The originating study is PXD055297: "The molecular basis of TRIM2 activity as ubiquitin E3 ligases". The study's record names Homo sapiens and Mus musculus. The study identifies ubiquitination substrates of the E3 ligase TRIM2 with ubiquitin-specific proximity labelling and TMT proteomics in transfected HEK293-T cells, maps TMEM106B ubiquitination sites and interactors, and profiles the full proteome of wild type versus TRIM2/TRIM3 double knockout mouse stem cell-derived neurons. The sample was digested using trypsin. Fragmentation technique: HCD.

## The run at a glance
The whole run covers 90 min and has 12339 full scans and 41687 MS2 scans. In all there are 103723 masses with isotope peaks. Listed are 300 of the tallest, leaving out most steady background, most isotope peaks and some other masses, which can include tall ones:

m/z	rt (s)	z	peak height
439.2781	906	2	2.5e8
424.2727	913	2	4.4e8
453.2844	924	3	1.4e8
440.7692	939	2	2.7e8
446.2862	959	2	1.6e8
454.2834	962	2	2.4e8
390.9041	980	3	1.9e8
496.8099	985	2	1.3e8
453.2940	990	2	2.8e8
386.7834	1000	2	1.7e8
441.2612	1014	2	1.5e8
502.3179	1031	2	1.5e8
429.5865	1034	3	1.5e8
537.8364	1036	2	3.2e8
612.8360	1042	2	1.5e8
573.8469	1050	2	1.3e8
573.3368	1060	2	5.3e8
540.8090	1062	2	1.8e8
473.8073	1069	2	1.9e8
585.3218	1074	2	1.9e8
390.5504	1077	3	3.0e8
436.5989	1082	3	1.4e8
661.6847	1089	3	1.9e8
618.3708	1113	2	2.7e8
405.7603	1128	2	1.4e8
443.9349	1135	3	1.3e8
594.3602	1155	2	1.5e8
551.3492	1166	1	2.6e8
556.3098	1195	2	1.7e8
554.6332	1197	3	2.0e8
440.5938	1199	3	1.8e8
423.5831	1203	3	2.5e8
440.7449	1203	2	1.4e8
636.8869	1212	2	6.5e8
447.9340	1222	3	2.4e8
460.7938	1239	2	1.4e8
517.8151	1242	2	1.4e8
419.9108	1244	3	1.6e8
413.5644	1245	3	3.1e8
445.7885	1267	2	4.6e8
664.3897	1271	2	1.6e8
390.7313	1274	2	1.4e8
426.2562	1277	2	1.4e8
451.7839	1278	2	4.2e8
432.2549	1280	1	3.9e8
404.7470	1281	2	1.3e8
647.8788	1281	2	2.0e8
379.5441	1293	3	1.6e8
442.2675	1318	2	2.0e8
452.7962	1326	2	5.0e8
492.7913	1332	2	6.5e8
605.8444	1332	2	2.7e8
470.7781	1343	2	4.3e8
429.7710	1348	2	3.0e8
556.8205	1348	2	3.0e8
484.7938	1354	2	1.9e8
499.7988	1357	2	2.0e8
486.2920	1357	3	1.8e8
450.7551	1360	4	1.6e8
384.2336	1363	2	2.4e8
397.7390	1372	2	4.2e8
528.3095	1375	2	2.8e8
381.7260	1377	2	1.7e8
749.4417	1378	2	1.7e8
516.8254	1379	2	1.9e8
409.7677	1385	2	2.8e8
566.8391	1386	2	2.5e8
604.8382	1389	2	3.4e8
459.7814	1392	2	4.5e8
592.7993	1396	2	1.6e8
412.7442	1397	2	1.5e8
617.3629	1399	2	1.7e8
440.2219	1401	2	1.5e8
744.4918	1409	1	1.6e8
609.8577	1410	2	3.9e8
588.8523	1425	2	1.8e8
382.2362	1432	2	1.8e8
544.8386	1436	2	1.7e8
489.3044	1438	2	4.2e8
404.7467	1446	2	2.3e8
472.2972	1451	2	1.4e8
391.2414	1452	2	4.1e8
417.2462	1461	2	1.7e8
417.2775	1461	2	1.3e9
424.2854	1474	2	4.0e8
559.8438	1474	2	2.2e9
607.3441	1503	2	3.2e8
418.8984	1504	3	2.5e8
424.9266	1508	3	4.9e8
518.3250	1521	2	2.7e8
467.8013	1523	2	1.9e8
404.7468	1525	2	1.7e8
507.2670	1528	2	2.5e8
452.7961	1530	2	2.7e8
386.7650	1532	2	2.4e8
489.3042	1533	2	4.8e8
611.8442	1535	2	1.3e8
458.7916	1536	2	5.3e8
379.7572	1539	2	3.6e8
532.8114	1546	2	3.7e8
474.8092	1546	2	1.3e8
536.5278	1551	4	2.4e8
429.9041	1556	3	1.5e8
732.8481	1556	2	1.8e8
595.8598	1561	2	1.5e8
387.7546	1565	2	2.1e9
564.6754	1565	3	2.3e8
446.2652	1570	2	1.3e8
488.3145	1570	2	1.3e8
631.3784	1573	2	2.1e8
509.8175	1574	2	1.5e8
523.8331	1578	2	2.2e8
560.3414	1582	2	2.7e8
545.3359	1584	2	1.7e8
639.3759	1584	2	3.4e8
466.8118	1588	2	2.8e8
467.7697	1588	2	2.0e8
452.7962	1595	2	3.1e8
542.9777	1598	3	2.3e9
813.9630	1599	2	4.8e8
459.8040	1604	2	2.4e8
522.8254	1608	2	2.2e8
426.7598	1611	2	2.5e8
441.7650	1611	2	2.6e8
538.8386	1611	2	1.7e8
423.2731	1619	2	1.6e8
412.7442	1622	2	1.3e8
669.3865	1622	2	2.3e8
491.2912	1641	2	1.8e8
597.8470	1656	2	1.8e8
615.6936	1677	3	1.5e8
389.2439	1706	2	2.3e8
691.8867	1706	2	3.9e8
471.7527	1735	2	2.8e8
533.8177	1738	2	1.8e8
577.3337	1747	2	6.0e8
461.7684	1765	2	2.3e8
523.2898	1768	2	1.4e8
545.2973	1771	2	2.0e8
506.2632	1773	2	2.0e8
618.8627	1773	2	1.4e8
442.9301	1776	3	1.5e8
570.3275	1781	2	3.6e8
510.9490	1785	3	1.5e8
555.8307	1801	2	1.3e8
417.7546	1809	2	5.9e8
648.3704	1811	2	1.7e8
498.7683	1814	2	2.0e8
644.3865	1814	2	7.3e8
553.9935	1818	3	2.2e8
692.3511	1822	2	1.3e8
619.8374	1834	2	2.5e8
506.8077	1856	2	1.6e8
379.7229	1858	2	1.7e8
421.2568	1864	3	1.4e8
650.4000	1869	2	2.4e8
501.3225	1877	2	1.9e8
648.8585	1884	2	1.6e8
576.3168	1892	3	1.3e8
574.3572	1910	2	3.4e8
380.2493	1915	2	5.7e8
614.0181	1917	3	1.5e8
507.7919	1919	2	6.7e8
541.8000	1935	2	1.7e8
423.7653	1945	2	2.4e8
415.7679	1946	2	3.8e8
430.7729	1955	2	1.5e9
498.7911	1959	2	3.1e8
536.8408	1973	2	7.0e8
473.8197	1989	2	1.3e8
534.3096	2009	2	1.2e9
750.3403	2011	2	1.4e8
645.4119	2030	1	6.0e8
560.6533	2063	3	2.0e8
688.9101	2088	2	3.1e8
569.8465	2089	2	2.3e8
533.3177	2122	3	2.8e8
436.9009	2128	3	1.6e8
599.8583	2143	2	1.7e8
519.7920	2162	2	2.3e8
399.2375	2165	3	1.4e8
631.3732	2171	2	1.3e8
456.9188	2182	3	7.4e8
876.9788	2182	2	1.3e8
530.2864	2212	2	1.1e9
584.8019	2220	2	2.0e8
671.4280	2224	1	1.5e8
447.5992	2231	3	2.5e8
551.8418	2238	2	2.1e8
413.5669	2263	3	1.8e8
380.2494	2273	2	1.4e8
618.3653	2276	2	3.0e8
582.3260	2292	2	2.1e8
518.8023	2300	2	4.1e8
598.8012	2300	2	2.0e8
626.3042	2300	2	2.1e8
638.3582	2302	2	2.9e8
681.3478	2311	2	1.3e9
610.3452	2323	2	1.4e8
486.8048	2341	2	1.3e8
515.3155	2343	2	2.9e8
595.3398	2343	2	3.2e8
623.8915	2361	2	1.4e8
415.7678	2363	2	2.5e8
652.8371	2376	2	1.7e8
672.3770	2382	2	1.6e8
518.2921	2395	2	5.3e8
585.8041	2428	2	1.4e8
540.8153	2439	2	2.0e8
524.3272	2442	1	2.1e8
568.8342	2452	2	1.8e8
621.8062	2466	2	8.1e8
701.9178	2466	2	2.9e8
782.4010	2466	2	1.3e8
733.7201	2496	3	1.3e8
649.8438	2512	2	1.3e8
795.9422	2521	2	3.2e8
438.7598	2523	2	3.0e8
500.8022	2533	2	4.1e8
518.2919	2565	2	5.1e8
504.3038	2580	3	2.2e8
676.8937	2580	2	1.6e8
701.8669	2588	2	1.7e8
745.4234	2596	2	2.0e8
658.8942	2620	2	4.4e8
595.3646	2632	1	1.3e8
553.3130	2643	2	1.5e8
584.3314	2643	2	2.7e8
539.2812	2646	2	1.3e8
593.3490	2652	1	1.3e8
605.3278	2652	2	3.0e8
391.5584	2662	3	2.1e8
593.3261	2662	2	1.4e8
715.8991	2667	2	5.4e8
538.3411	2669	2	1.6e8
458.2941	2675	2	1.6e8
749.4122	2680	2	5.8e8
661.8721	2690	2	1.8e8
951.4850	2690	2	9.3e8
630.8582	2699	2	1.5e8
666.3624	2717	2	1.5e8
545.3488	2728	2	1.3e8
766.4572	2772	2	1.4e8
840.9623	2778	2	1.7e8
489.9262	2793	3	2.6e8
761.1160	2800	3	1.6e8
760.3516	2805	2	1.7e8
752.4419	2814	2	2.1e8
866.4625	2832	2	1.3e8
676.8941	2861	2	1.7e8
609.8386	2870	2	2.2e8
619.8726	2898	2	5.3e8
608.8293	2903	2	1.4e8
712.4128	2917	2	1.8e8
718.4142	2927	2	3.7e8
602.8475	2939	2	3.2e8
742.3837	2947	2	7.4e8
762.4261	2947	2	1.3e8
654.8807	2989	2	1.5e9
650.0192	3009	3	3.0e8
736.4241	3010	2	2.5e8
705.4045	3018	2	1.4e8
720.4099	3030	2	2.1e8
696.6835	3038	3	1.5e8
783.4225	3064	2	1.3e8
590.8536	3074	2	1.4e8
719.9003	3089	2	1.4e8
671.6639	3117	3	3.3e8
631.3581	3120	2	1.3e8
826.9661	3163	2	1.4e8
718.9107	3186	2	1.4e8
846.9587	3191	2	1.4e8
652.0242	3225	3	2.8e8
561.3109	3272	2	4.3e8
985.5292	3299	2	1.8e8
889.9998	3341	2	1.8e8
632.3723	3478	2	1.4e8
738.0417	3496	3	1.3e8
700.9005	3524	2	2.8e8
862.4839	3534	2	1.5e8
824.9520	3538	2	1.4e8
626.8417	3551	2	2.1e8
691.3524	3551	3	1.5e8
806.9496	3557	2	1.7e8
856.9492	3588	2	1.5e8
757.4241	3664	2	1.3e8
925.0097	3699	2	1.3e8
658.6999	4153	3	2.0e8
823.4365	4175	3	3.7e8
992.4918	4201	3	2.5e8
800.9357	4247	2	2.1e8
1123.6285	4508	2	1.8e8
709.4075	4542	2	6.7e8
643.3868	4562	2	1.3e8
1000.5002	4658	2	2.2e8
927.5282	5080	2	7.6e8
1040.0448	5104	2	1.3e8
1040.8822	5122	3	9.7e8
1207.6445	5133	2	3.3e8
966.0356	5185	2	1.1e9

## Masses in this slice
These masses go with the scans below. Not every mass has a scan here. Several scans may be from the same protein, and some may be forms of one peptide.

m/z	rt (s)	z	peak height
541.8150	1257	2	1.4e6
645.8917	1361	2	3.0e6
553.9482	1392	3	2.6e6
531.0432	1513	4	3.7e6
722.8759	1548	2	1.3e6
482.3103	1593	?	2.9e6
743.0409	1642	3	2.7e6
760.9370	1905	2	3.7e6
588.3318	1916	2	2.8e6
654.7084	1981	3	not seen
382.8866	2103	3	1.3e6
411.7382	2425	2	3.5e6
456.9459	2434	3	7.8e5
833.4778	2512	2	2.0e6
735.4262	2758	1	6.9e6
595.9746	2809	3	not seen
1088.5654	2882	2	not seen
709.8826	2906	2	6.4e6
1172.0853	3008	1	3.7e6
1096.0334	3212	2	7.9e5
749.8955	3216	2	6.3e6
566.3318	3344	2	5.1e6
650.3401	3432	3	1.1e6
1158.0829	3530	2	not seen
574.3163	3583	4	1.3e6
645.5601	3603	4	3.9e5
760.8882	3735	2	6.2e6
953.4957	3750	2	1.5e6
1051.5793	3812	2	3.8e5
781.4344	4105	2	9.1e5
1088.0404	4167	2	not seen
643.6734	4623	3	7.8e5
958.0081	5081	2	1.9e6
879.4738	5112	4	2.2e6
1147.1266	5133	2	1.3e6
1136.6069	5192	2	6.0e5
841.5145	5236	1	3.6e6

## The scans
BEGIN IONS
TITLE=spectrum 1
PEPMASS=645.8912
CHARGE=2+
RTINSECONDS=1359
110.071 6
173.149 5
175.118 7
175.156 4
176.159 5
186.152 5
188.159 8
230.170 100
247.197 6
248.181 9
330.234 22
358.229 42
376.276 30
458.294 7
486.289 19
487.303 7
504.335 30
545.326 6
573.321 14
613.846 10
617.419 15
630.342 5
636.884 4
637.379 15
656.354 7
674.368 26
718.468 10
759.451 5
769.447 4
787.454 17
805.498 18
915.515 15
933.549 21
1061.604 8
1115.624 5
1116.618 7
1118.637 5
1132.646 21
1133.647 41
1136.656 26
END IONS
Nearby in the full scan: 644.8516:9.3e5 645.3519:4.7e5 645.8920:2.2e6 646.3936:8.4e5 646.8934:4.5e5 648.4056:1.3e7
Identified fragments: 376.276 y1 +K(tmt) | 504.335 y2 +Q | 617.419 y3 +I | 718.468 y4 +T | 805.498 y5 +S | 933.549 y6 +Q | 358.229 b1 +(tmt)-Q | 486.289 b2 +Q | 573.321 b3 +S | 674.368 b4 +T | 787.454 b5 +I | 915.515 b6 +Q | 487.303 y2-NH3 | 656.354 b4-H2O | 769.447 b5-H2O | 330.234 a1 | 458.294 a2 | 545.326 a3 | 636.884 parent-H2O^2 | 637.379 parent-NH3^2 | 230.170 intact tag
Top candidate: (tmt)-QQSTIQK(tmt)
Confidence: almost certain

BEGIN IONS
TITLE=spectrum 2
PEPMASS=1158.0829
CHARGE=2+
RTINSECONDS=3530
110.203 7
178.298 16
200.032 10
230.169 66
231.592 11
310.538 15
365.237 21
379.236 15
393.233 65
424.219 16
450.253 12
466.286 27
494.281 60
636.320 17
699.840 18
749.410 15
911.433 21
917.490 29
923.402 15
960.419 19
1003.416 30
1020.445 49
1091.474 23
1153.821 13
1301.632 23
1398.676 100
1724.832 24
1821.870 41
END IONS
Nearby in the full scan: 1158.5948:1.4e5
Identified fragments: 923.402 y7 | 1020.445 y8 +P | 1091.474 y9 +A | 1301.632 y11 +PI | 1398.676 y12 +P | 699.840 y12^2 | 1724.832 y15 +PTQ | 1821.870 y16 +P | 911.433 y16^2 | 393.233 b1 +(tmt)-Y | 494.281 b2 +T | 917.490 b6 | 1003.416 y8-NH3 | 365.237 a1 | 466.286 a2 | 424.219 internal-PPTQ | 230.169 intact tag
Top candidate: (tmt)-YTPPTQPPIAPPYQEAC(cam)R
Confidence: highly likely

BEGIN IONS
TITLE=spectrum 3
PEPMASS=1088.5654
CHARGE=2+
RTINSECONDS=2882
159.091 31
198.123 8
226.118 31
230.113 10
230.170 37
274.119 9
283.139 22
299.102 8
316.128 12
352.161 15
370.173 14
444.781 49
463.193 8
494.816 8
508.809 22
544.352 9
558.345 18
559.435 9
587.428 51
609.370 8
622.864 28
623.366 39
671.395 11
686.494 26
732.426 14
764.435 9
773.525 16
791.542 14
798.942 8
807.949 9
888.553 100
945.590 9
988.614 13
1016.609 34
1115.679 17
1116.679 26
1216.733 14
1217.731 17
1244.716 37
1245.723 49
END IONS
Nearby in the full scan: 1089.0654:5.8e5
Identified fragments: none
Top candidate: no peptide assigned

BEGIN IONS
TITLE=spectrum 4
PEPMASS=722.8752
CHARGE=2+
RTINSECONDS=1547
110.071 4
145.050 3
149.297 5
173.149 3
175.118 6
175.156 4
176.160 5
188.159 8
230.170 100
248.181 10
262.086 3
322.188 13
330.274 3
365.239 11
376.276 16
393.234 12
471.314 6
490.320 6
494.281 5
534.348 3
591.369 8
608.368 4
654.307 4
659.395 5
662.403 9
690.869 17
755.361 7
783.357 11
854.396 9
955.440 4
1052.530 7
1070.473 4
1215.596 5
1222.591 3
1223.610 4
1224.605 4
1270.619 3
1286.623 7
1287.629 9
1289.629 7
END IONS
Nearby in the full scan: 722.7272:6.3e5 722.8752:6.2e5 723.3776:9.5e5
Identified fragments: 376.276 y1 +K(tmt) | 490.320 y2 +N | 591.369 y3 +T | 662.403 y4 +A | 1052.530 y7 +TC(cam)E | 393.234 b1 +(tmt)-Y | 494.281 b2 +T | 654.307 b3 +C(cam) | 783.357 b4 +E | 854.396 b5 +A | 955.440 b6 +T | 365.239 a1 | 755.361 a4 | 230.170 intact tag
Top candidate: (tmt)-YTC(cam)EATNK(tmt)
Confidence: almost certain

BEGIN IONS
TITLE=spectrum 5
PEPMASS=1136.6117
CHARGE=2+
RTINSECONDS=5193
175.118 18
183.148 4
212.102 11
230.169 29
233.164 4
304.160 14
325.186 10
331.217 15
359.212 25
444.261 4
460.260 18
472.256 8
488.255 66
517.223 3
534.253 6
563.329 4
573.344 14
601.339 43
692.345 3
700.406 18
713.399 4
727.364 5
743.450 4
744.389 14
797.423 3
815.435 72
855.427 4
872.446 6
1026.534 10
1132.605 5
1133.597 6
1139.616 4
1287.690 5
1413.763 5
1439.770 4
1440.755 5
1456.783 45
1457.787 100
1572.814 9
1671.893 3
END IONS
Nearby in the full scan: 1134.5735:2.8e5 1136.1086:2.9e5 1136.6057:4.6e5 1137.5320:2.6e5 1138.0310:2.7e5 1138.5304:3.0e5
Identified fragments: 175.118 y1 +R | 304.160 y2 +E | 534.253 y4 +TE | 744.389 y6 +PI | 872.446 y7 +Q | 1132.605 y9 +FI | 1456.783 y12 +PNI | 359.212 b1 +(tmt)-E | 488.255 b2 +E | 601.339 b3 +L | 700.406 b4 +V | 815.435 b5 +D | 1026.534 b7 +PN | 1139.616 b8 +I | 517.223 y4-NH3 | 727.364 y6-NH3 | 855.427 y7-NH3 | 1439.770 y12-NH3 | 797.423 b5-H2O | 331.217 a1 | 460.260 a2 | 573.344 a3 | 212.102 internal-PN | 325.186 internal-PNI | 472.256 internal-PNIF | 713.399 internal-PNIFIQ | 230.169 intact tag | 1457.787 y12 13C
Top candidate: (tmt)-EELVDPNIFIQPITEER picked at isotope +1
Confidence: almost certain

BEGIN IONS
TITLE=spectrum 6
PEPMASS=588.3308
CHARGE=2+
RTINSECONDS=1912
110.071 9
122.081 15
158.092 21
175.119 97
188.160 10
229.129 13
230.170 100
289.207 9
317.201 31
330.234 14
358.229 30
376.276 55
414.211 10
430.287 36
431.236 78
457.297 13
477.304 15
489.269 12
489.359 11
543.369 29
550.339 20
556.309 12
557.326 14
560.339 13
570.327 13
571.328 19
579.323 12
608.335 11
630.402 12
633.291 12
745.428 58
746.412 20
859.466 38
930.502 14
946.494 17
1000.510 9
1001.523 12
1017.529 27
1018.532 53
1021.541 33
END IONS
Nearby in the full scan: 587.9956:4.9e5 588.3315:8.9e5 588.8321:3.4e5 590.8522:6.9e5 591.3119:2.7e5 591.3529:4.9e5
Identified fragments: 175.119 y1 +R | 431.236 y4 +NAA | 633.291 y6 +SD | 317.201 b1 +(tmt)-S | 430.287 b2 +L | 543.369 b3 +I | 630.402 b4 +S | 745.428 b5 +D | 859.466 b6 +N | 930.502 b7 +A | 158.092 y1-NH3 | 229.129 y2-NH3 | 414.211 y4-NH3 | 289.207 a1 | 579.323 parent-H2O^2 | 230.170 intact tag
Top candidate: (tmt)-SLISDNAAR
Confidence: almost certain

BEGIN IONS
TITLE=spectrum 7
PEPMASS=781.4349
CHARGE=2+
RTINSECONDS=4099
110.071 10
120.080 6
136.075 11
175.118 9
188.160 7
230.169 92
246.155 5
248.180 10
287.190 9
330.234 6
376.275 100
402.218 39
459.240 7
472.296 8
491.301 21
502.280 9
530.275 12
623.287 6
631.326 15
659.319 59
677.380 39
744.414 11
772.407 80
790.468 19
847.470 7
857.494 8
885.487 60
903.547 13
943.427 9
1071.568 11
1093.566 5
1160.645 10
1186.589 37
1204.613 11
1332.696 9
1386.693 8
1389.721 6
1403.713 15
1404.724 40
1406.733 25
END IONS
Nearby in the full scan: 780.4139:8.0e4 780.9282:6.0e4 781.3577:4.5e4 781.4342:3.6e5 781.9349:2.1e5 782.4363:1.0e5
Identified fragments: 376.275 y1 +K(tmt) | 491.301 y2 +D | 677.380 y3 +W | 790.468 y4 +I | 903.547 y5 +L | 1160.645 y8 +GAE | 287.190 b1 +(tmt)-G | 402.218 b2 +D | 459.240 b3 +G | 530.275 b4 +A | 659.319 b5 +E | 772.407 b6 +L | 885.487 b7 +I | 1071.568 b8 +W | 1186.589 b9 +D | 502.280 a4 | 631.326 a5 | 857.494 a7 | 230.169 intact tag
Top candidate: (tmt)-GDGAELIWDK(tmt)
Confidence: almost certain

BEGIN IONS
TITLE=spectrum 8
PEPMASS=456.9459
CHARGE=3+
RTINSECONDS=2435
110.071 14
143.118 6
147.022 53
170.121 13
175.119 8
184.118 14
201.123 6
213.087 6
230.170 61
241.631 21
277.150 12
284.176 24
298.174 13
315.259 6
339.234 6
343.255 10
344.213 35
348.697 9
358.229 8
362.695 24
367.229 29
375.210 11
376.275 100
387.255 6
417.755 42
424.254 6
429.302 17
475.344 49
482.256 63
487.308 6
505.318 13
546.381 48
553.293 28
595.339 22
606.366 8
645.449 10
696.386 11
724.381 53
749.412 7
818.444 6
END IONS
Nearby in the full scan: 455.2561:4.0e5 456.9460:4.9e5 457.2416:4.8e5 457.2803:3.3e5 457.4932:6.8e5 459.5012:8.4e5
Identified fragments: 376.275 y1 +K(tmt) | 475.344 y2 +V | 546.381 y3 +A | 645.449 y4 +V | 367.229 b1 +(tmt)-H | 184.118 b1^2 | 482.256 b2 +D | 241.631 b2^2 | 595.339 b3 +L | 298.174 b3^2 | 724.381 b4 +E | 362.695 b4^2 | 339.234 a1 | 696.386 a4 | 110.071 imm H | 230.170 intact tag
Top candidate: (tmt)-HDLEVAVK(tmt)
Confidence: almost certain

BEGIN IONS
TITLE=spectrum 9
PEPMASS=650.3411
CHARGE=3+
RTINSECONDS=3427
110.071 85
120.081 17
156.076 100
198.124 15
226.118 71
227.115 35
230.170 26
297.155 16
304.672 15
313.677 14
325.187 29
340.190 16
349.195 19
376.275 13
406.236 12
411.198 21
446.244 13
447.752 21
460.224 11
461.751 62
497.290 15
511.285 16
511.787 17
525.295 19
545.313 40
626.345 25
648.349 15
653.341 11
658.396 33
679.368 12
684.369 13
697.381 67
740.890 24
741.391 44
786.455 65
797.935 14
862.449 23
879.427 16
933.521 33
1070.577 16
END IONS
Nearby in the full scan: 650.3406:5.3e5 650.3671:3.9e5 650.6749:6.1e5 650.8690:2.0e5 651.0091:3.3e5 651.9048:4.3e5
Identified fragments: 156.076 y1 +H | 227.115 y2 +A | 879.427 y8 | 446.244 b2 +(tmt)-ES | 545.313 b3 +V | 658.396 b4 +L | 786.455 b5 +Q | 933.521 b6 +F | 1070.577 b7 +H | 648.349 b9^2 +PQ | 740.890 b11^2 +AN | 226.118 y4-H2O^2 | 297.155 internal-PQA | 411.198 internal-PQAN | 110.071 imm H | 120.081 imm F | 230.170 intact tag
Top candidate: (tmt)-ESVLQFHPQANIEAH
Confidence: almost certain

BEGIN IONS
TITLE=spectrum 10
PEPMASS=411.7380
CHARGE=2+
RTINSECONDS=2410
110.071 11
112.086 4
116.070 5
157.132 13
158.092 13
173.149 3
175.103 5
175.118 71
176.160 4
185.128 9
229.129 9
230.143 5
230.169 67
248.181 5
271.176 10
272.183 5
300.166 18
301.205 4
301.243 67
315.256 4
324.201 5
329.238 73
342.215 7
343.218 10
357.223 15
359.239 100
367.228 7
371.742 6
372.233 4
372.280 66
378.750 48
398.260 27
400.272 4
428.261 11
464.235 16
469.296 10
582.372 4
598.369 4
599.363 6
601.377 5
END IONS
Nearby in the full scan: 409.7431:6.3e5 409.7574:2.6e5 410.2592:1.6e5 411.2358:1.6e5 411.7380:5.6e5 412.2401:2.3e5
Identified fragments: none
Top candidate: none found

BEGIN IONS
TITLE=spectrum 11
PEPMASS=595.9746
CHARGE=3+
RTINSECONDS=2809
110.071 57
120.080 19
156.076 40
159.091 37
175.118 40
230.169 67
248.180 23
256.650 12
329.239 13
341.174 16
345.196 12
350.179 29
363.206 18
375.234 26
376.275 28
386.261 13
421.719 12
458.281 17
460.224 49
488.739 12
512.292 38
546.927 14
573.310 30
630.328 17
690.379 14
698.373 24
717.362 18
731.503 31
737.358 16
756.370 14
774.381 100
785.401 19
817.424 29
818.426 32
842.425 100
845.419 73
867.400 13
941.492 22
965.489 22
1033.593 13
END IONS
Identified fragments: 175.118 y1 +R | 375.234 y3 +TV | 512.292 y4 +H | 256.650 y4^2 | 698.373 y5 +W | 785.401 y6 +S | 842.425 y7 +G | 421.719 y7^2 | 941.492 y8 +V | 458.281 b2 +(tmt)-LD | 573.310 b3 +D | 630.328 b4 +G | 717.362 b5 +S | 774.381 b6 +G | 845.419 b7 +A | 341.174 y5-NH3^2 | 756.370 b6-H2O | 817.424 a7 | 110.071 imm H | 159.091 imm W | 230.169 intact tag
Top candidate: (tmt)-LDDGSGAVGSWHTVR
Confidence: almost certain

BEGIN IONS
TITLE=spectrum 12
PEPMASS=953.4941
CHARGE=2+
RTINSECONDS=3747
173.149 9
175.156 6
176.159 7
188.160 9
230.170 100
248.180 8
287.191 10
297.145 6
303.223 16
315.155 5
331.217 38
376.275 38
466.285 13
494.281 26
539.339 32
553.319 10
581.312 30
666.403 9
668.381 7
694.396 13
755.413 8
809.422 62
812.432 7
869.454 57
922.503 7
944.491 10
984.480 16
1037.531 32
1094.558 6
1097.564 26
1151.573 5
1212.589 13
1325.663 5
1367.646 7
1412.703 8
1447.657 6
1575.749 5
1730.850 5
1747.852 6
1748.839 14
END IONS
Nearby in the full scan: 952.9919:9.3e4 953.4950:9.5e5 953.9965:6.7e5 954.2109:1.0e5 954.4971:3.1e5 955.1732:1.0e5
Identified fragments: 376.275 y1 +K(tmt) | 539.339 y2 +Y | 668.381 y3 +E | 755.413 y4 +S | 812.432 y5 +G | 869.454 y6 +G | 984.480 y7 +D | 1097.564 y8 +L | 1212.589 y9 +D | 1325.663 y10 +L | 1412.703 y11 +S | 331.217 b1 +(tmt)-T | 494.281 b2 +Y | 581.312 b3 +S | 694.396 b4 +L | 809.422 b5 +D | 922.503 b6 +L | 1037.531 b7 +D | 1094.558 b8 +G | 1151.573 b9 +G | 1367.646 b11 +SE | 303.223 a1 | 466.285 a2 | 553.319 a3 | 666.403 a4 | 944.491 parent-H2O^2 | 230.170 intact tag
Top candidate: (tmt)-TYSLDLDGGSEYK(tmt)
Confidence: almost certain

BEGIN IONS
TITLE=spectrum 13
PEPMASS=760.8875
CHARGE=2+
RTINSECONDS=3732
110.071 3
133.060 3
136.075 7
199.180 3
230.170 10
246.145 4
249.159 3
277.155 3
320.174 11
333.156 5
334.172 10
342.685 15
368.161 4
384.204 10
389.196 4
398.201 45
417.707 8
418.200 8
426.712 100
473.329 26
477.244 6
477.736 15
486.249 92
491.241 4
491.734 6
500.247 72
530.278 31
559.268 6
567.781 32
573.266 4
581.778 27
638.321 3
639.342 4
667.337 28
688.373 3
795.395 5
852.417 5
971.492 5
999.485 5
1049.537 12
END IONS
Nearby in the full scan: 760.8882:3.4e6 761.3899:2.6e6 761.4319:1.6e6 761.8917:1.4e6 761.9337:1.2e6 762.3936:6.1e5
Identified fragments: 133.060 y1 +N | 246.145 y2 +L | 530.278 b3 +(tmt)-AND | 667.337 b4 +H | 795.395 b5 +Q | 398.201 b5^2 | 852.417 b6 +G | 426.712 b6^2 | 999.485 b7 +F | 500.247 b7^2 | 581.778 b8^2 +Y | 638.321 b9^2 +L | 389.196 b5-H2O^2 | 417.707 b6-H2O^2 | 418.200 b6-NH3^2 | 491.241 b7-H2O^2 | 491.734 b7-NH3^2 | 573.266 b8-NH3^2 | 639.342 a4 | 971.492 a7 | 249.159 internal-YL-CO | 277.155 internal-YL | 333.156 internal-QGF | 368.161 internal-GFY | 110.071 imm H | 136.075 imm Y | 230.170 intact tag
Top candidate: (tmt)-ANDHQGFYLLN
Confidence: almost certain

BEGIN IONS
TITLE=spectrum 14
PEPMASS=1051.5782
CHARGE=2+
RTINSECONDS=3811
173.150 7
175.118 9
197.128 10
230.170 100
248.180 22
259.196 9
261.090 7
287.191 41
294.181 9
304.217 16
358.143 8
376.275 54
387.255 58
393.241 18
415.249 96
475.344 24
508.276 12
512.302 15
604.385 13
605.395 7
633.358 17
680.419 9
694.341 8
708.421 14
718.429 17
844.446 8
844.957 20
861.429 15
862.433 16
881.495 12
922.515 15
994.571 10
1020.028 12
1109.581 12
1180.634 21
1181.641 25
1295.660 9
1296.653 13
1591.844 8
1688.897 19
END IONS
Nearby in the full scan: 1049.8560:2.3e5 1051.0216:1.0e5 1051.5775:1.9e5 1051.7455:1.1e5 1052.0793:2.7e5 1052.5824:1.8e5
Identified fragments: 376.275 y1 +K(tmt) | 475.344 y2 +V | 604.385 y3 +E | 718.429 y4 +N | 881.495 y5 +Y | 994.571 y6 +L | 1180.634 y8 +GE | 1295.660 y9 +D | 287.191 b1 +(tmt)-G | 415.249 b2 +Q | 512.302 b3 +P | 708.421 b5 +PV | 922.515 b7 +VD | 259.196 a1 | 387.255 a2 | 197.128 internal-PV | 294.181 internal-PPV | 508.276 internal-PPVVD | 230.170 intact tag | 1181.641 y8 13C | 1296.653 y9 13C
Top candidate: (tmt)-GQPPVVDGELYNEVK(tmt)
Confidence: almost certain

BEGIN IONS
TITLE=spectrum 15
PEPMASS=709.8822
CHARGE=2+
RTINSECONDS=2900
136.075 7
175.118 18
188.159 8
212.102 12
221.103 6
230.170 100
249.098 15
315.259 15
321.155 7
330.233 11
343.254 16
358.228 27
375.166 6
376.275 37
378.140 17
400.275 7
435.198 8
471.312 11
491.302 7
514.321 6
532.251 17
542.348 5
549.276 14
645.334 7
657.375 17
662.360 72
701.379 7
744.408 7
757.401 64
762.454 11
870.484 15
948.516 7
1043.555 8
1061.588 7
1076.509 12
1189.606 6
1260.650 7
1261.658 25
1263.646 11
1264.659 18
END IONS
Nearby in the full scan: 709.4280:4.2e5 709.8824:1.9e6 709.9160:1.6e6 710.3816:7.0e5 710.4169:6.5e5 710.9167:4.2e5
Identified fragments: 175.118 y1 +R | 549.276 y4 +PNY | 662.360 y5 +L | 1076.509 y10 | 343.254 b1 +(tmt)-L | 400.275 b2 +G | 514.321 b3 +N | 757.401 b6 +GAD | 870.484 b7 +L | 321.155 y2-NH3 | 435.198 y3-NH3 | 532.251 y4-NH3 | 645.334 y5-NH3 | 315.259 a1 | 212.102 internal-PN | 375.166 internal-PNY | 136.075 imm Y | 230.170 intact tag
Top candidate: (tmt)-LGNGADLPNYR
Confidence: almost certain

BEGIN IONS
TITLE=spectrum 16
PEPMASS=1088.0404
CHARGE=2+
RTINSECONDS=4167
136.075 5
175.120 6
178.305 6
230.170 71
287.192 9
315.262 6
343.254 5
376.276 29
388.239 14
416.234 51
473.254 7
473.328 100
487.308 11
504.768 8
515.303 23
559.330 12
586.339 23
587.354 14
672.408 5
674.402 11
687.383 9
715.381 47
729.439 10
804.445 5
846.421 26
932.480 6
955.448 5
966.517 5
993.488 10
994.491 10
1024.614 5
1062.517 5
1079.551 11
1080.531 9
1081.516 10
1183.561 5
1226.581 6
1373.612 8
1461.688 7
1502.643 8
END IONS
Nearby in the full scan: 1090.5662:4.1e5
Identified fragments: 376.276 y1 +K(tmt) | 473.328 y2 +P | 674.402 y4 +SN | 932.480 y6 +EE | 287.192 b1 +(tmt)-G | 416.234 b2 +E | 515.303 b3 +V | 586.339 b4 +A | 715.381 b5 +E | 846.421 b6 +M | 993.488 b7 +F | 1080.531 b8 +S | 1062.517 b8-H2O | 388.239 a2 | 487.308 a3 | 687.383 a5 | 136.075 imm Y | 230.170 intact tag | 994.491 b7 13C
Top candidate: (tmt)-GEVAEMFSYEESNPK(tmt)
Confidence: almost certain

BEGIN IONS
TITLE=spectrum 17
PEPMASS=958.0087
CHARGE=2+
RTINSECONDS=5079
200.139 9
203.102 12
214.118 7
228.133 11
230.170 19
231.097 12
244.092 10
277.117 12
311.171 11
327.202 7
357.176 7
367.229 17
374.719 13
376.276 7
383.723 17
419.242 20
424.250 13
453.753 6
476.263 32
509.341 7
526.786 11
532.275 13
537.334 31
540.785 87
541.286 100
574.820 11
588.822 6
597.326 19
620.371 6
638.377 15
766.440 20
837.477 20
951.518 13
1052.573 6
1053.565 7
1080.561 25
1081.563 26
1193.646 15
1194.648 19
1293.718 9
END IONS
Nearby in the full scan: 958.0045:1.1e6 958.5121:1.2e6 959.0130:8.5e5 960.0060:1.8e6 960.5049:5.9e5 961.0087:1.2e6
Identified fragments: 367.229 b1 +(tmt)-H | 424.250 b2 +G | 537.334 b3 +I | 638.377 b4 +T | 766.440 b5 +Q | 837.477 b6 +A | 951.518 b7 +N | 476.263 b7^2 | 1080.561 b8 +E | 540.785 b8^2 | 1193.646 b9 +L | 597.326 b9^2 | 277.117 y2-H2O | 620.371 b4-H2O | 532.275 b8-NH3^2 | 509.341 a3 | 1052.573 a8 | 200.139 internal-NL-CO | 203.102 internal-TE-CO | 214.118 internal-VN | 228.133 internal-NL | 231.097 internal-TE | 244.092 internal-NE | 327.202 internal-LVN | 357.176 internal-NEL | 230.170 intact tag | 541.286 b8^2 13C | 1081.563 b8 13C | 1194.648 b9 13C
Top candidate: (tmt)-HGITQANELVNLTEF
Confidence: almost certain

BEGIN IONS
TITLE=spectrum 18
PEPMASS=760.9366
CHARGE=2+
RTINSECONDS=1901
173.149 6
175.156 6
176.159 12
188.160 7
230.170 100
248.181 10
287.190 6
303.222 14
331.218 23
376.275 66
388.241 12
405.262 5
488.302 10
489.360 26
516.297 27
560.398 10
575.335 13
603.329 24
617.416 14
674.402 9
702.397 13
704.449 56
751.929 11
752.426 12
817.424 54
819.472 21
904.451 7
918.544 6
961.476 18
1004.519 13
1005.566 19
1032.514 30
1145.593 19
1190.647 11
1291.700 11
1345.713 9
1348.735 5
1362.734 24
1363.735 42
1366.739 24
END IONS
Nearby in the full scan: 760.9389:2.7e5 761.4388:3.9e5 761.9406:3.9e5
Identified fragments: 376.275 y1 +K(tmt) | 489.360 y2 +I | 560.398 y3 +A | 617.416 y4 +G | 704.449 y5 +S | 819.472 y6 +D | 918.544 y7 +V | 1190.647 y10 +GQS | 331.218 b1 +(tmt)-T | 388.241 b2 +G | 516.297 b3 +Q | 603.329 b4 +S | 702.397 b5 +V | 817.424 b6 +D | 904.451 b7 +S | 961.476 b8 +G | 1032.514 b9 +A | 1145.593 b10 +I | 303.222 a1 | 488.302 a3 | 575.335 a4 | 674.402 a5 | 1004.519 a9 | 751.929 parent-H2O^2 | 752.426 parent-NH3^2 | 230.170 intact tag
Top candidate: (tmt)-TGQSVDSGAIK(tmt)
Confidence: almost certain

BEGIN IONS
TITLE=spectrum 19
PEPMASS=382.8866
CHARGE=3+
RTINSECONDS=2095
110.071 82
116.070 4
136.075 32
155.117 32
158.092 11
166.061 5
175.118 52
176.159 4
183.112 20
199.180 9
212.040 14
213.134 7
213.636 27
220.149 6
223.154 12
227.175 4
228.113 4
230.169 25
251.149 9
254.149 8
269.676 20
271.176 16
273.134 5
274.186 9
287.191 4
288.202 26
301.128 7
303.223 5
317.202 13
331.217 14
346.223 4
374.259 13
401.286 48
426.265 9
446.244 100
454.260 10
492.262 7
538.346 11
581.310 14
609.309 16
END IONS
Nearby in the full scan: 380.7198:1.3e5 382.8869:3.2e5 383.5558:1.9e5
Identified fragments: 175.118 y1 +R | 288.202 y2 +L | 401.286 y3 +I | 538.346 y4 +H | 269.676 y4^2 | 331.217 b1 +(tmt)-T | 446.244 b2 +D | 609.309 b3 +Y | 158.092 y1-NH3 | 271.176 y2-NH3 | 303.223 a1 | 581.310 a3 | 199.180 internal-IL-CO | 223.154 internal-HI-CO | 227.175 internal-IL | 251.149 internal-HI | 273.134 internal-YH-CO | 301.128 internal-YH | 110.071 imm H | 136.075 imm Y | 230.169 intact tag
Top candidate: (tmt)-TDYHILR
Confidence: almost certain

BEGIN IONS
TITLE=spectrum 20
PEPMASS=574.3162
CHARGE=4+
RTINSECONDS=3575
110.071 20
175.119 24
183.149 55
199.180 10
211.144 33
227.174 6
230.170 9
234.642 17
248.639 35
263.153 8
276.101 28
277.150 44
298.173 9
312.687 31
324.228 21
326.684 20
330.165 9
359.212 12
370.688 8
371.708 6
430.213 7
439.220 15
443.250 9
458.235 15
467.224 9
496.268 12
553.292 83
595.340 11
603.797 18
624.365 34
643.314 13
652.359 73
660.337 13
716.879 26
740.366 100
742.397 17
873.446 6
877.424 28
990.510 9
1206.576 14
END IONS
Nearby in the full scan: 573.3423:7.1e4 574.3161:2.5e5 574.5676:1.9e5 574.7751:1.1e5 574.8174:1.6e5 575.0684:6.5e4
Identified fragments: 175.119 y1 +R | 458.235 y4 +PAD | 643.314 y6 +GQ | 740.366 y7 +P | 370.688 y7^2 | 877.424 y8 +H | 439.220 y8^2 | 990.510 y9 +I | 1206.576 y11 +SE | 603.797 y11^2 | 660.337 y12^2 +I | 716.879 y13^2 +L | 359.212 b1 +(tmt)-E | 496.268 b2 +H | 248.639 b2^2 | 553.292 b3 +G | 277.150 b3^2 | 652.359 b4 +V | 326.684 b4^2 | 430.213 y8-H2O^2 | 624.365 a4 | 183.149 internal-PI-CO | 199.180 internal-IL-CO | 211.144 internal-PI | 227.174 internal-IL | 324.228 internal-PIL | 330.165 internal-ISE | 443.250 internal-LISE | 467.224 internal-SEIH | 110.071 imm H | 230.170 intact tag
Top candidate: (tmt)-EHGVPILISEIHPGQPADR
Confidence: almost certain

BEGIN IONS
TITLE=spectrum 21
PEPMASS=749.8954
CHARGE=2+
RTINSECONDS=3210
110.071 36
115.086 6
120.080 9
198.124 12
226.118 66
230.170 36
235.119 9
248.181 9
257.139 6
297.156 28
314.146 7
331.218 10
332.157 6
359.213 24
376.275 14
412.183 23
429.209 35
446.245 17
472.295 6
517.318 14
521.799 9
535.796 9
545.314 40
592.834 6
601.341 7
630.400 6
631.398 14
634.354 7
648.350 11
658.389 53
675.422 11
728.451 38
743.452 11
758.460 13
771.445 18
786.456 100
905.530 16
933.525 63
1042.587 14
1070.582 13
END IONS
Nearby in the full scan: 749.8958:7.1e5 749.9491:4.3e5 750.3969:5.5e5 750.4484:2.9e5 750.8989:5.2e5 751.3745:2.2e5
Compared with scan 9, this peptide measures about 450.23 Da lighter. The peaks in common include that scan's b2, b3, b5, b6, b7 and b9^2. Shifted by that mass: that scan's y8 to 429.209 (y4 here).
Identified fragments: 332.157 y3 +QAN | 429.209 y4 +P | 359.213 b1 +(tmt)-E | 446.245 b2 +S | 545.314 b3 +V | 786.456 b5 +LQ | 933.525 b6 +F | 1070.582 b7 +H | 535.796 b7^2 | 648.350 b9^2 +PQ | 314.146 y3-H2O | 412.183 y4-NH3 | 331.218 a1 | 517.318 a3 | 758.460 a5 | 905.530 a6 | 1042.587 a7 | 198.124 internal-PQ-CO | 226.118 internal-PQ | 235.119 internal-HP | 297.156 internal-PQA | 110.071 imm H | 120.080 imm F | 230.170 intact tag
Top candidate: (tmt)-ESVLQFHPQAN
Confidence: almost certain

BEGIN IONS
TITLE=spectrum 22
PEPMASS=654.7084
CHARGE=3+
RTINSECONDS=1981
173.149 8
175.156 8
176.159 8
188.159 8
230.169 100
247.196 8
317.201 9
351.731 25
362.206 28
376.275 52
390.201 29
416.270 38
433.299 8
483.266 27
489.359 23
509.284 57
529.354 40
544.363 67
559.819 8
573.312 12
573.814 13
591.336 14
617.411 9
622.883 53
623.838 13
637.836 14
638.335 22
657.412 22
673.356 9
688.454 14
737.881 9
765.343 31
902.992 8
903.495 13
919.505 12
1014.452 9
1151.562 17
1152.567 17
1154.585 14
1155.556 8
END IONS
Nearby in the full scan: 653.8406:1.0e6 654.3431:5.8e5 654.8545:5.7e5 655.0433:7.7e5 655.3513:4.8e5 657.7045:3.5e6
Identified fragments: 376.275 y1 +K(tmt) | 489.359 y2 +L | 617.411 y3 +Q | 688.454 y4 +A | 351.731 b2^2 +(tmt)-K(tmt)D | 509.284 b5^2 +AED | 573.312 b6^2 +Q | 637.836 b7^2 +E | 673.356 b8^2 +A | 230.169 intact tag | 573.814 b6^2 13C | 638.335 b7^2 13C
Top candidate: (tmt)-K(tmt)DAEDQEAQLK(tmt)
Confidence: almost certain

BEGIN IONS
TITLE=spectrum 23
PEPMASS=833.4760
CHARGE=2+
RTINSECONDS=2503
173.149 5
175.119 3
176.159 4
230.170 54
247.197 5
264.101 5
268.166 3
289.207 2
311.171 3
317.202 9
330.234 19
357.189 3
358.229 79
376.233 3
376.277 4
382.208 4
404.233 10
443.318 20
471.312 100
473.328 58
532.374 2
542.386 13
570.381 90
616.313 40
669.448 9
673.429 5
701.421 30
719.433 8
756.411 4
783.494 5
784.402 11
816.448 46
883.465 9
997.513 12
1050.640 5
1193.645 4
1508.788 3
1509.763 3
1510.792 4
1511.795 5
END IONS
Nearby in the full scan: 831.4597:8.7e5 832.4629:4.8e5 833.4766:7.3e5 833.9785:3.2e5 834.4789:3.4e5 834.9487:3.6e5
Identified fragments: 376.277 y1 +K(tmt) | 473.328 y2 +P | 669.448 y4 +PV | 783.494 y5 +N | 1050.640 y8 +PAV | 317.202 b1 +(tmt)-S | 404.233 b2 +S | 616.313 b4 +PD | 784.402 b6 +PA | 883.465 b7 +V | 997.513 b8 +N | 1193.645 b10 +PV | 289.207 a1 | 756.411 a6 | 268.166 internal-PAV | 311.171 internal-VNP | 382.208 internal-PAVN | 230.170 intact tag
Top candidate: (tmt)-SSPDPAVNPVPK(tmt)
Confidence: highly likely

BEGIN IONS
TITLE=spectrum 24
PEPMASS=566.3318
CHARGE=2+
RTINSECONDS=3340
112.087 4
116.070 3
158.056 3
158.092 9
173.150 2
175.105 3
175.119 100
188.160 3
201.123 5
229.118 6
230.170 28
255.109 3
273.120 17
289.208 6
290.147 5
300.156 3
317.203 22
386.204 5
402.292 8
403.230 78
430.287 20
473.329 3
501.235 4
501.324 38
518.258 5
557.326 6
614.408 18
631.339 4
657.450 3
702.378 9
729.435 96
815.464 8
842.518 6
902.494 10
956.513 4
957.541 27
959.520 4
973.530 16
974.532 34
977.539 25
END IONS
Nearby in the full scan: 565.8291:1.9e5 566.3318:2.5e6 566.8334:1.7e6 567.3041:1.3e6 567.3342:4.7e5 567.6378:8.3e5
Identified fragments: 175.119 y1 +R | 290.147 y2 +D | 403.230 y3 +I | 518.258 y4 +D | 631.339 y5 +L | 702.378 y6 +A | 815.464 y7 +L | 317.203 b1 +(tmt)-S | 430.287 b2 +L | 501.324 b3 +A | 614.408 b4 +L | 729.435 b5 +D | 842.518 b6 +I | 957.541 b7 +D | 158.092 y1-NH3 | 273.120 y2-NH3 | 386.204 y3-NH3 | 501.235 y4-NH3 | 289.208 a1 | 402.292 a2 | 473.329 a3 | 557.326 parent-H2O^2 | 201.123 internal-LD-CO | 229.118 internal-LD | 300.156 internal-ALD | 112.087 imm R-NH3 | 230.170 intact tag
Top candidate: (tmt)-SLALDIDR
Confidence: almost certain

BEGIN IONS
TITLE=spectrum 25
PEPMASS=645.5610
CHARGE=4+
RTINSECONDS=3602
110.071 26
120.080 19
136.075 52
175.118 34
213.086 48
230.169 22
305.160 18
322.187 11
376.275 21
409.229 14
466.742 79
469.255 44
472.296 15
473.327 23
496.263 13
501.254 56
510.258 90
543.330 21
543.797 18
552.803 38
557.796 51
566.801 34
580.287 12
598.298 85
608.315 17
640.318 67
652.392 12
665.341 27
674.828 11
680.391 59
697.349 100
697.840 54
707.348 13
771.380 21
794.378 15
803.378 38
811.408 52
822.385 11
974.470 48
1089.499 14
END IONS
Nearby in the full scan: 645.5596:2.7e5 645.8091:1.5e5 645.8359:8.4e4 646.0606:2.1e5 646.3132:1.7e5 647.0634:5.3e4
Identified fragments: 175.118 y1 +R | 322.187 y2 +F | 469.255 y3 +F | 598.298 y4 +E | 811.408 y6 +NV | 974.470 y7 +Y | 1089.499 y8 +D | 472.296 b2 +(tmt)-IE | 543.330 b3 +A | 680.391 b4 +H | 409.229 b5^2 +H | 466.742 b6^2 +D | 510.258 b7^2 +S | 566.801 b8^2 +I | 640.318 b9^2 +M(ox) | 803.378 b12^2 +NPD | 305.160 y2-NH3 | 580.287 y4-H2O | 794.378 y6-NH3 | 501.254 b7-H2O^2 | 557.796 b8-H2O^2 | 652.392 a4 | 213.086 internal-PD | 110.071 imm H | 120.080 imm F | 136.075 imm Y | 230.169 intact tag
Top candidate: (tmt)-IEAHHDSIM(ox)NPDYNVEFFR
Confidence: almost certain

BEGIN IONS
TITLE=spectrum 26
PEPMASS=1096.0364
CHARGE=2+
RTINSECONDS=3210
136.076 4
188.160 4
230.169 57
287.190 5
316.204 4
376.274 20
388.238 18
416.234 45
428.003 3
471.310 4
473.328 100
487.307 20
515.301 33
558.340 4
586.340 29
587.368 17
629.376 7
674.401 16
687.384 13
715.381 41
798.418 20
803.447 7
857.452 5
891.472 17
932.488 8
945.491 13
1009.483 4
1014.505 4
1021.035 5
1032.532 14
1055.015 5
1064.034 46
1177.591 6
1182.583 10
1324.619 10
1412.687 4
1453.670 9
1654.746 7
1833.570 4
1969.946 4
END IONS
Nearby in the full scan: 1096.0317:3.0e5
Relative to scan 16, this peptide measures about 15.99 Da heavier. Shared peaks include that scan's b2, b3, b4, b5, y1, y2, y4 and y6. Moved by the same mass: scan 16's b7 to 1009.483.
Identified fragments: 376.274 y1 +K(tmt) | 473.328 y2 +P | 587.368 y3 +N | 674.401 y4 +S | 803.447 y5 +E | 932.488 y6 +E | 1182.583 y8 +SY | 287.190 b1 +(tmt)-G | 416.234 b2 +E | 515.301 b3 +V | 586.340 b4 +A | 715.381 b5 +E | 1009.483 b7 +M(ox)F | 1412.687 y10-CH4SO | 798.418 b6-CH4SO | 945.491 b7-CH4SO | 1324.619 b10-CH4SO | 1453.670 b11-CH4SO | 1654.746 b13-CH4SO | 388.238 a2 | 487.307 a3 | 558.340 a4 | 687.384 a5 | 1064.034 parent-CH4SO^2 | 136.076 imm Y | 230.169 intact tag
Top candidate: (tmt)-GEVAEM(ox)FSYEESNPK(tmt)
Confidence: almost certain

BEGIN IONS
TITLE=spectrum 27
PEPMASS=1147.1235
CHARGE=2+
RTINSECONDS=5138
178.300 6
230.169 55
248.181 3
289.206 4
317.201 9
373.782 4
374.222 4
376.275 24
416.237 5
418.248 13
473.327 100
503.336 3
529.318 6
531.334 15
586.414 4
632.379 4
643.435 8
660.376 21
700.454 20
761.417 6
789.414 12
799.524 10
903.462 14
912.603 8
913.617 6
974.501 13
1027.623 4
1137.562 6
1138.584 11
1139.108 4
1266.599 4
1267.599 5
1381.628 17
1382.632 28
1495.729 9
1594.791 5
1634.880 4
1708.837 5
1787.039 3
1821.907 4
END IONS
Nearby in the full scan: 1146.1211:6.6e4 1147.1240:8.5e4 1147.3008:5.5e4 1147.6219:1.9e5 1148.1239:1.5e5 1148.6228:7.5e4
Identified fragments: 376.275 y1 +K(tmt) | 473.327 y2 +P | 586.414 y3 +L | 643.435 y4 +G | 700.454 y5 +G | 799.524 y6 +V | 912.603 y7 +I | 1027.623 y8 +D | 317.201 b1 +(tmt)-S | 418.248 b2 +T | 531.334 b3 +L | 660.376 b4 +E | 789.414 b5 +E | 903.462 b6 +N | 974.501 b7 +A | 1137.562 b8 +Y | 1266.599 b9 +E | 1381.628 b10 +D | 289.206 a1 | 503.336 a3 | 632.379 a4 | 761.417 a5 | 230.169 intact tag | 1267.599 b9 13C | 1382.632 b10 13C
Top candidate: (tmt)-STLEENAYEDIVGGLPK(tmt)
Confidence: almost certain

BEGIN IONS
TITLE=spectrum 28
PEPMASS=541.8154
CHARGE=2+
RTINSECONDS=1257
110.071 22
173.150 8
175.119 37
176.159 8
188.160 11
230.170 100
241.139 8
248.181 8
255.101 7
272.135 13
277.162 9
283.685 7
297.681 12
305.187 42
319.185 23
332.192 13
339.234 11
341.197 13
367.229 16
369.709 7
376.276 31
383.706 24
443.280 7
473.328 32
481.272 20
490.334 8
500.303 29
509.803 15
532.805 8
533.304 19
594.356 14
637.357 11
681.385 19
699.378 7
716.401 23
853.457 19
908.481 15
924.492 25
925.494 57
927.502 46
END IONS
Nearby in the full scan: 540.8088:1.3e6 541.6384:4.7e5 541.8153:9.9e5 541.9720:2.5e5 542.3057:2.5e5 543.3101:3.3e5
Identified fragments: 175.119 y1 +R | 716.401 y6 | 367.229 b1 +(tmt)-H | 481.272 b2 +N | 594.356 b3 +L | 681.385 b4 +S | 341.197 b4^2 | 272.135 y2-NH3 | 699.378 y6-NH3 | 332.192 b4-H2O^2 | 339.234 a1 | 533.304 parent-NH3^2 | 110.071 imm H | 230.170 intact tag
Top candidate: (tmt)-HNLSLNR
Confidence: almost certain

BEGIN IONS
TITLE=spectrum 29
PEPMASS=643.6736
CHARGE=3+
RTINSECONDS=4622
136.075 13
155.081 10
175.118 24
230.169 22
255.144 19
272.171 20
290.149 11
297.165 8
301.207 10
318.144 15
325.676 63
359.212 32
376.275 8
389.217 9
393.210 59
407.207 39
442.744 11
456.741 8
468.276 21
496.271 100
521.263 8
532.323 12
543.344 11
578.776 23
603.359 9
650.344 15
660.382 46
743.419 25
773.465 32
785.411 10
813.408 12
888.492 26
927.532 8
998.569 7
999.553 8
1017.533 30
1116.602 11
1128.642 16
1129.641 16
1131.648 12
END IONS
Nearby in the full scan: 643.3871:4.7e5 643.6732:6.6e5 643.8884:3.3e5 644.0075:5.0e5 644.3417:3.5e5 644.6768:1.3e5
Identified fragments: 175.118 y1 +R | 272.171 y2 +P | 532.323 y4 +FI | 603.359 y5 +A | 660.382 y6 +G | 773.465 y7 +L | 888.492 y8 +D | 1017.533 y9 +E | 1116.602 y10 +V | 359.212 b1 +(tmt)-E | 496.271 b2 +H | 297.165 b3^2 +P | 650.344 b4 +G | 325.676 b4^2 | 813.408 b5 +Y | 407.207 b5^2 | 456.741 b6^2 +V | 521.263 b7^2 +E | 578.776 b8^2 +D | 255.144 y2-NH3 | 468.276 a2 | 785.411 a5 | 155.081 internal-PG | 318.144 internal-PGY | 389.217 internal-LGAF | 136.075 imm Y | 230.169 intact tag
Top candidate: (tmt)-EHPGYVEDLGAFIPR
Confidence: almost certain

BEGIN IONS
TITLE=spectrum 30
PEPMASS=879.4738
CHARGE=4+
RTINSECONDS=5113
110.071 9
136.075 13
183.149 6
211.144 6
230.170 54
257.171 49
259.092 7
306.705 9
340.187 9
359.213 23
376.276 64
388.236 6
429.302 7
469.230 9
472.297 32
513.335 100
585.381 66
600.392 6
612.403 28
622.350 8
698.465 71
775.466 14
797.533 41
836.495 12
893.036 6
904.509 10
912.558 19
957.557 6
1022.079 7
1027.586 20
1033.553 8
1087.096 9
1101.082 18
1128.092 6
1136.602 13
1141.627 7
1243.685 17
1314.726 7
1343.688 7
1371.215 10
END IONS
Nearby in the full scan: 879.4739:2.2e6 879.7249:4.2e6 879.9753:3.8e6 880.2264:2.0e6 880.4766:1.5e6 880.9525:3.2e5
Identified fragments: 376.276 y1 +K(tmt) | 513.335 y2 +H | 257.171 y2^2 | 612.403 y3 +V | 306.705 y3^2 | 775.466 y4 +Y | 388.236 y4^2 | 904.509 y5 +E | 1033.553 y6 +E | 1243.685 y8 +PL | 622.350 y8^2 | 1314.726 y9 +A | 836.495 y10^2 +K(tmt) | 893.036 y11^2 +L | 957.557 y12^2 +E | 1022.079 y13^2 +E | 359.213 b1 +(tmt)-E | 472.297 b2 +I | 585.381 b3 +I | 698.465 b4 +L | 797.533 b5 +V | 912.558 b6 +D | 1027.586 b7 +D | 1141.627 b8 +N | 1343.688 b10 +SD | 1101.082 b15^2 | 1136.602 b16^2 +A | 1128.092 b16-NH3^2 | 183.149 internal-PL-CO | 211.144 internal-PL | 259.092 internal-EE | 340.187 internal-PLE | 429.302 internal-K(tmt)A | 469.230 internal-PLEE | 600.392 internal-ELK(tmt) | 110.071 imm H | 136.075 imm Y | 230.170 intact tag
Top candidate: (tmt)-EIILVDDNSDEEELK(tmt)APLEEYVHK(tmt)
Confidence: almost certain

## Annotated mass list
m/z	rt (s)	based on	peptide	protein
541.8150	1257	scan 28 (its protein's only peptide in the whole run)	(tmt)-HNLSLNR	Foxk1 (or a close relative) (rests on one peptide)
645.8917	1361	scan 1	(tmt)-QQSTIQK(tmt)	Cdon
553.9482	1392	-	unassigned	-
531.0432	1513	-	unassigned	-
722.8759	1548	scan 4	(tmt)-YTC(cam)EATNK(tmt)	Cdon
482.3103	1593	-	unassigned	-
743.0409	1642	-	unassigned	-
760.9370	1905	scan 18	(tmt)-TGQSVDSGAIK(tmt)	Gopc
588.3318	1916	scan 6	(tmt)-SLISDNAAR	PPP2R5D
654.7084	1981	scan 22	(tmt)-K(tmt)DAEDQEAQLK(tmt)	Nudc
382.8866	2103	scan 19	(tmt)-TDYHILR	Chd9
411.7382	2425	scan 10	unassigned	-
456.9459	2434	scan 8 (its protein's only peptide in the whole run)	(tmt)-HDLEVAVK(tmt)	Ulk1 (rests on one peptide)
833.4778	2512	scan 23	(tmt)-SSPDPAVNPVPK(tmt)	Dennd2b
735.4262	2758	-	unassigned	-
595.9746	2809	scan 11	(tmt)-LDDGSGAVGSWHTVR	Cdon
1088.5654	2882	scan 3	unassigned	-
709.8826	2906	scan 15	(tmt)-LGNGADLPNYR	Nudc
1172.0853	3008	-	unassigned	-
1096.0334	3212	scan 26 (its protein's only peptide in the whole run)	(tmt)-GEVAEM(ox)FSYEESNPK(tmt)	Hm13 (rests on one peptide)
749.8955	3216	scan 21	(tmt)-ESVLQFHPQAN	Uba2
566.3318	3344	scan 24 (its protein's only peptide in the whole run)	(tmt)-SLALDIDR	Bet1l (rests on one peptide)
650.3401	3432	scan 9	(tmt)-ESVLQFHPQANIEAH	Uba2
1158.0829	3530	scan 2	(tmt)-YTPPTQPPIAPPYQEAC(cam)R	Ftsj1
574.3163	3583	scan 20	(tmt)-EHGVPILISEIHPGQPADR	Gopc
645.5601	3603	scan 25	(tmt)-IEAHHDSIM(ox)NPDYNVEFFR	Uba2
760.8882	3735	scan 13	(tmt)-ANDHQGFYLLN	Cse1l
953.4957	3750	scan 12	(tmt)-TYSLDLDGGSEYK(tmt)	Ftsj1
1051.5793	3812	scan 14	(tmt)-GQPPVVDGELYNEVK(tmt)	Nudc
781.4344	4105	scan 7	(tmt)-GDGAELIWDK(tmt)	Uba2
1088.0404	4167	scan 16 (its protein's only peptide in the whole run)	(tmt)-GEVAEMFSYEESNPK(tmt)	Hm13 (rests on one peptide)
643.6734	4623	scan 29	(tmt)-EHPGYVEDLGAFIPR	Chd9
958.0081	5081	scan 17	(tmt)-HGITQANELVNLTEF	Cse1l
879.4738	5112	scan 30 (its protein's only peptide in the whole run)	(tmt)-EIILVDDNSDEEELK(tmt)APLEEYVHK(tmt)	Galnt17 (rests on one peptide)
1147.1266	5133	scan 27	(tmt)-STLEENAYEDIVGGLPK(tmt)	Dennd2b
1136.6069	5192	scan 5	(tmt)-EELVDPNIFIQPITEER picked at isotope +1	Chd9
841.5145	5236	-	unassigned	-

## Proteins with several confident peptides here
- Scans 1, 4 and 11: 3 peptides of Cell adhesion molecule-related/down-regulated by oncogenes (Cdon, Q32MD9). These scans cover residues 497-504, 614-628 and 989-995 of its 1250 residues.
- Scans 2 and 12: 2 peptides of tRNA (cytidine(32)/guanosine(34)-2'-O)-methyltransferase (Ftsj1, Q8CBC7). These scans cover residues 249-279 of its 324 residues.
- Scans 5, 19 and 29: 3 peptides of Chromodomain-helicase-DNA-binding protein 9 (Chd9, Q8BYH8). These scans cover residues 1903-1919, 1981-1987 and 2505-2519 of its 2885 residues.
- Scans 7, 9, 21 and 25: 4 peptides of SUMO-activating enzyme subunit 2 (Uba2, Q9Z1F9). These scans cover residues 78-107 and 335-344 of its 638 residues.
- Scans 13 and 17: 2 peptides of Exportin-2 (Cse1l, Q9ERK4). These scans cover residues 446-460 and 742-752 of its 971 residues.
- Scans 14, 15 and 22: 3 peptides of Nuclear migration protein nudC (Nudc, O35685). These scans cover residues 123-133, 164-174 and 214-228 of its 332 residues.
- Scans 18 and 20: 2 peptides of Golgi-associated PDZ and coiled-coil motif-containing protein (Gopc, Q8BH60). These scans cover residues 138-148 and 309-327 of its 463 residues.
- Scans 23 and 27: 2 peptides of DENN domain-containing protein 2B (Dennd2b, Q924W7). These scans cover residues 375-386 and 478-494 of its 1134 residues.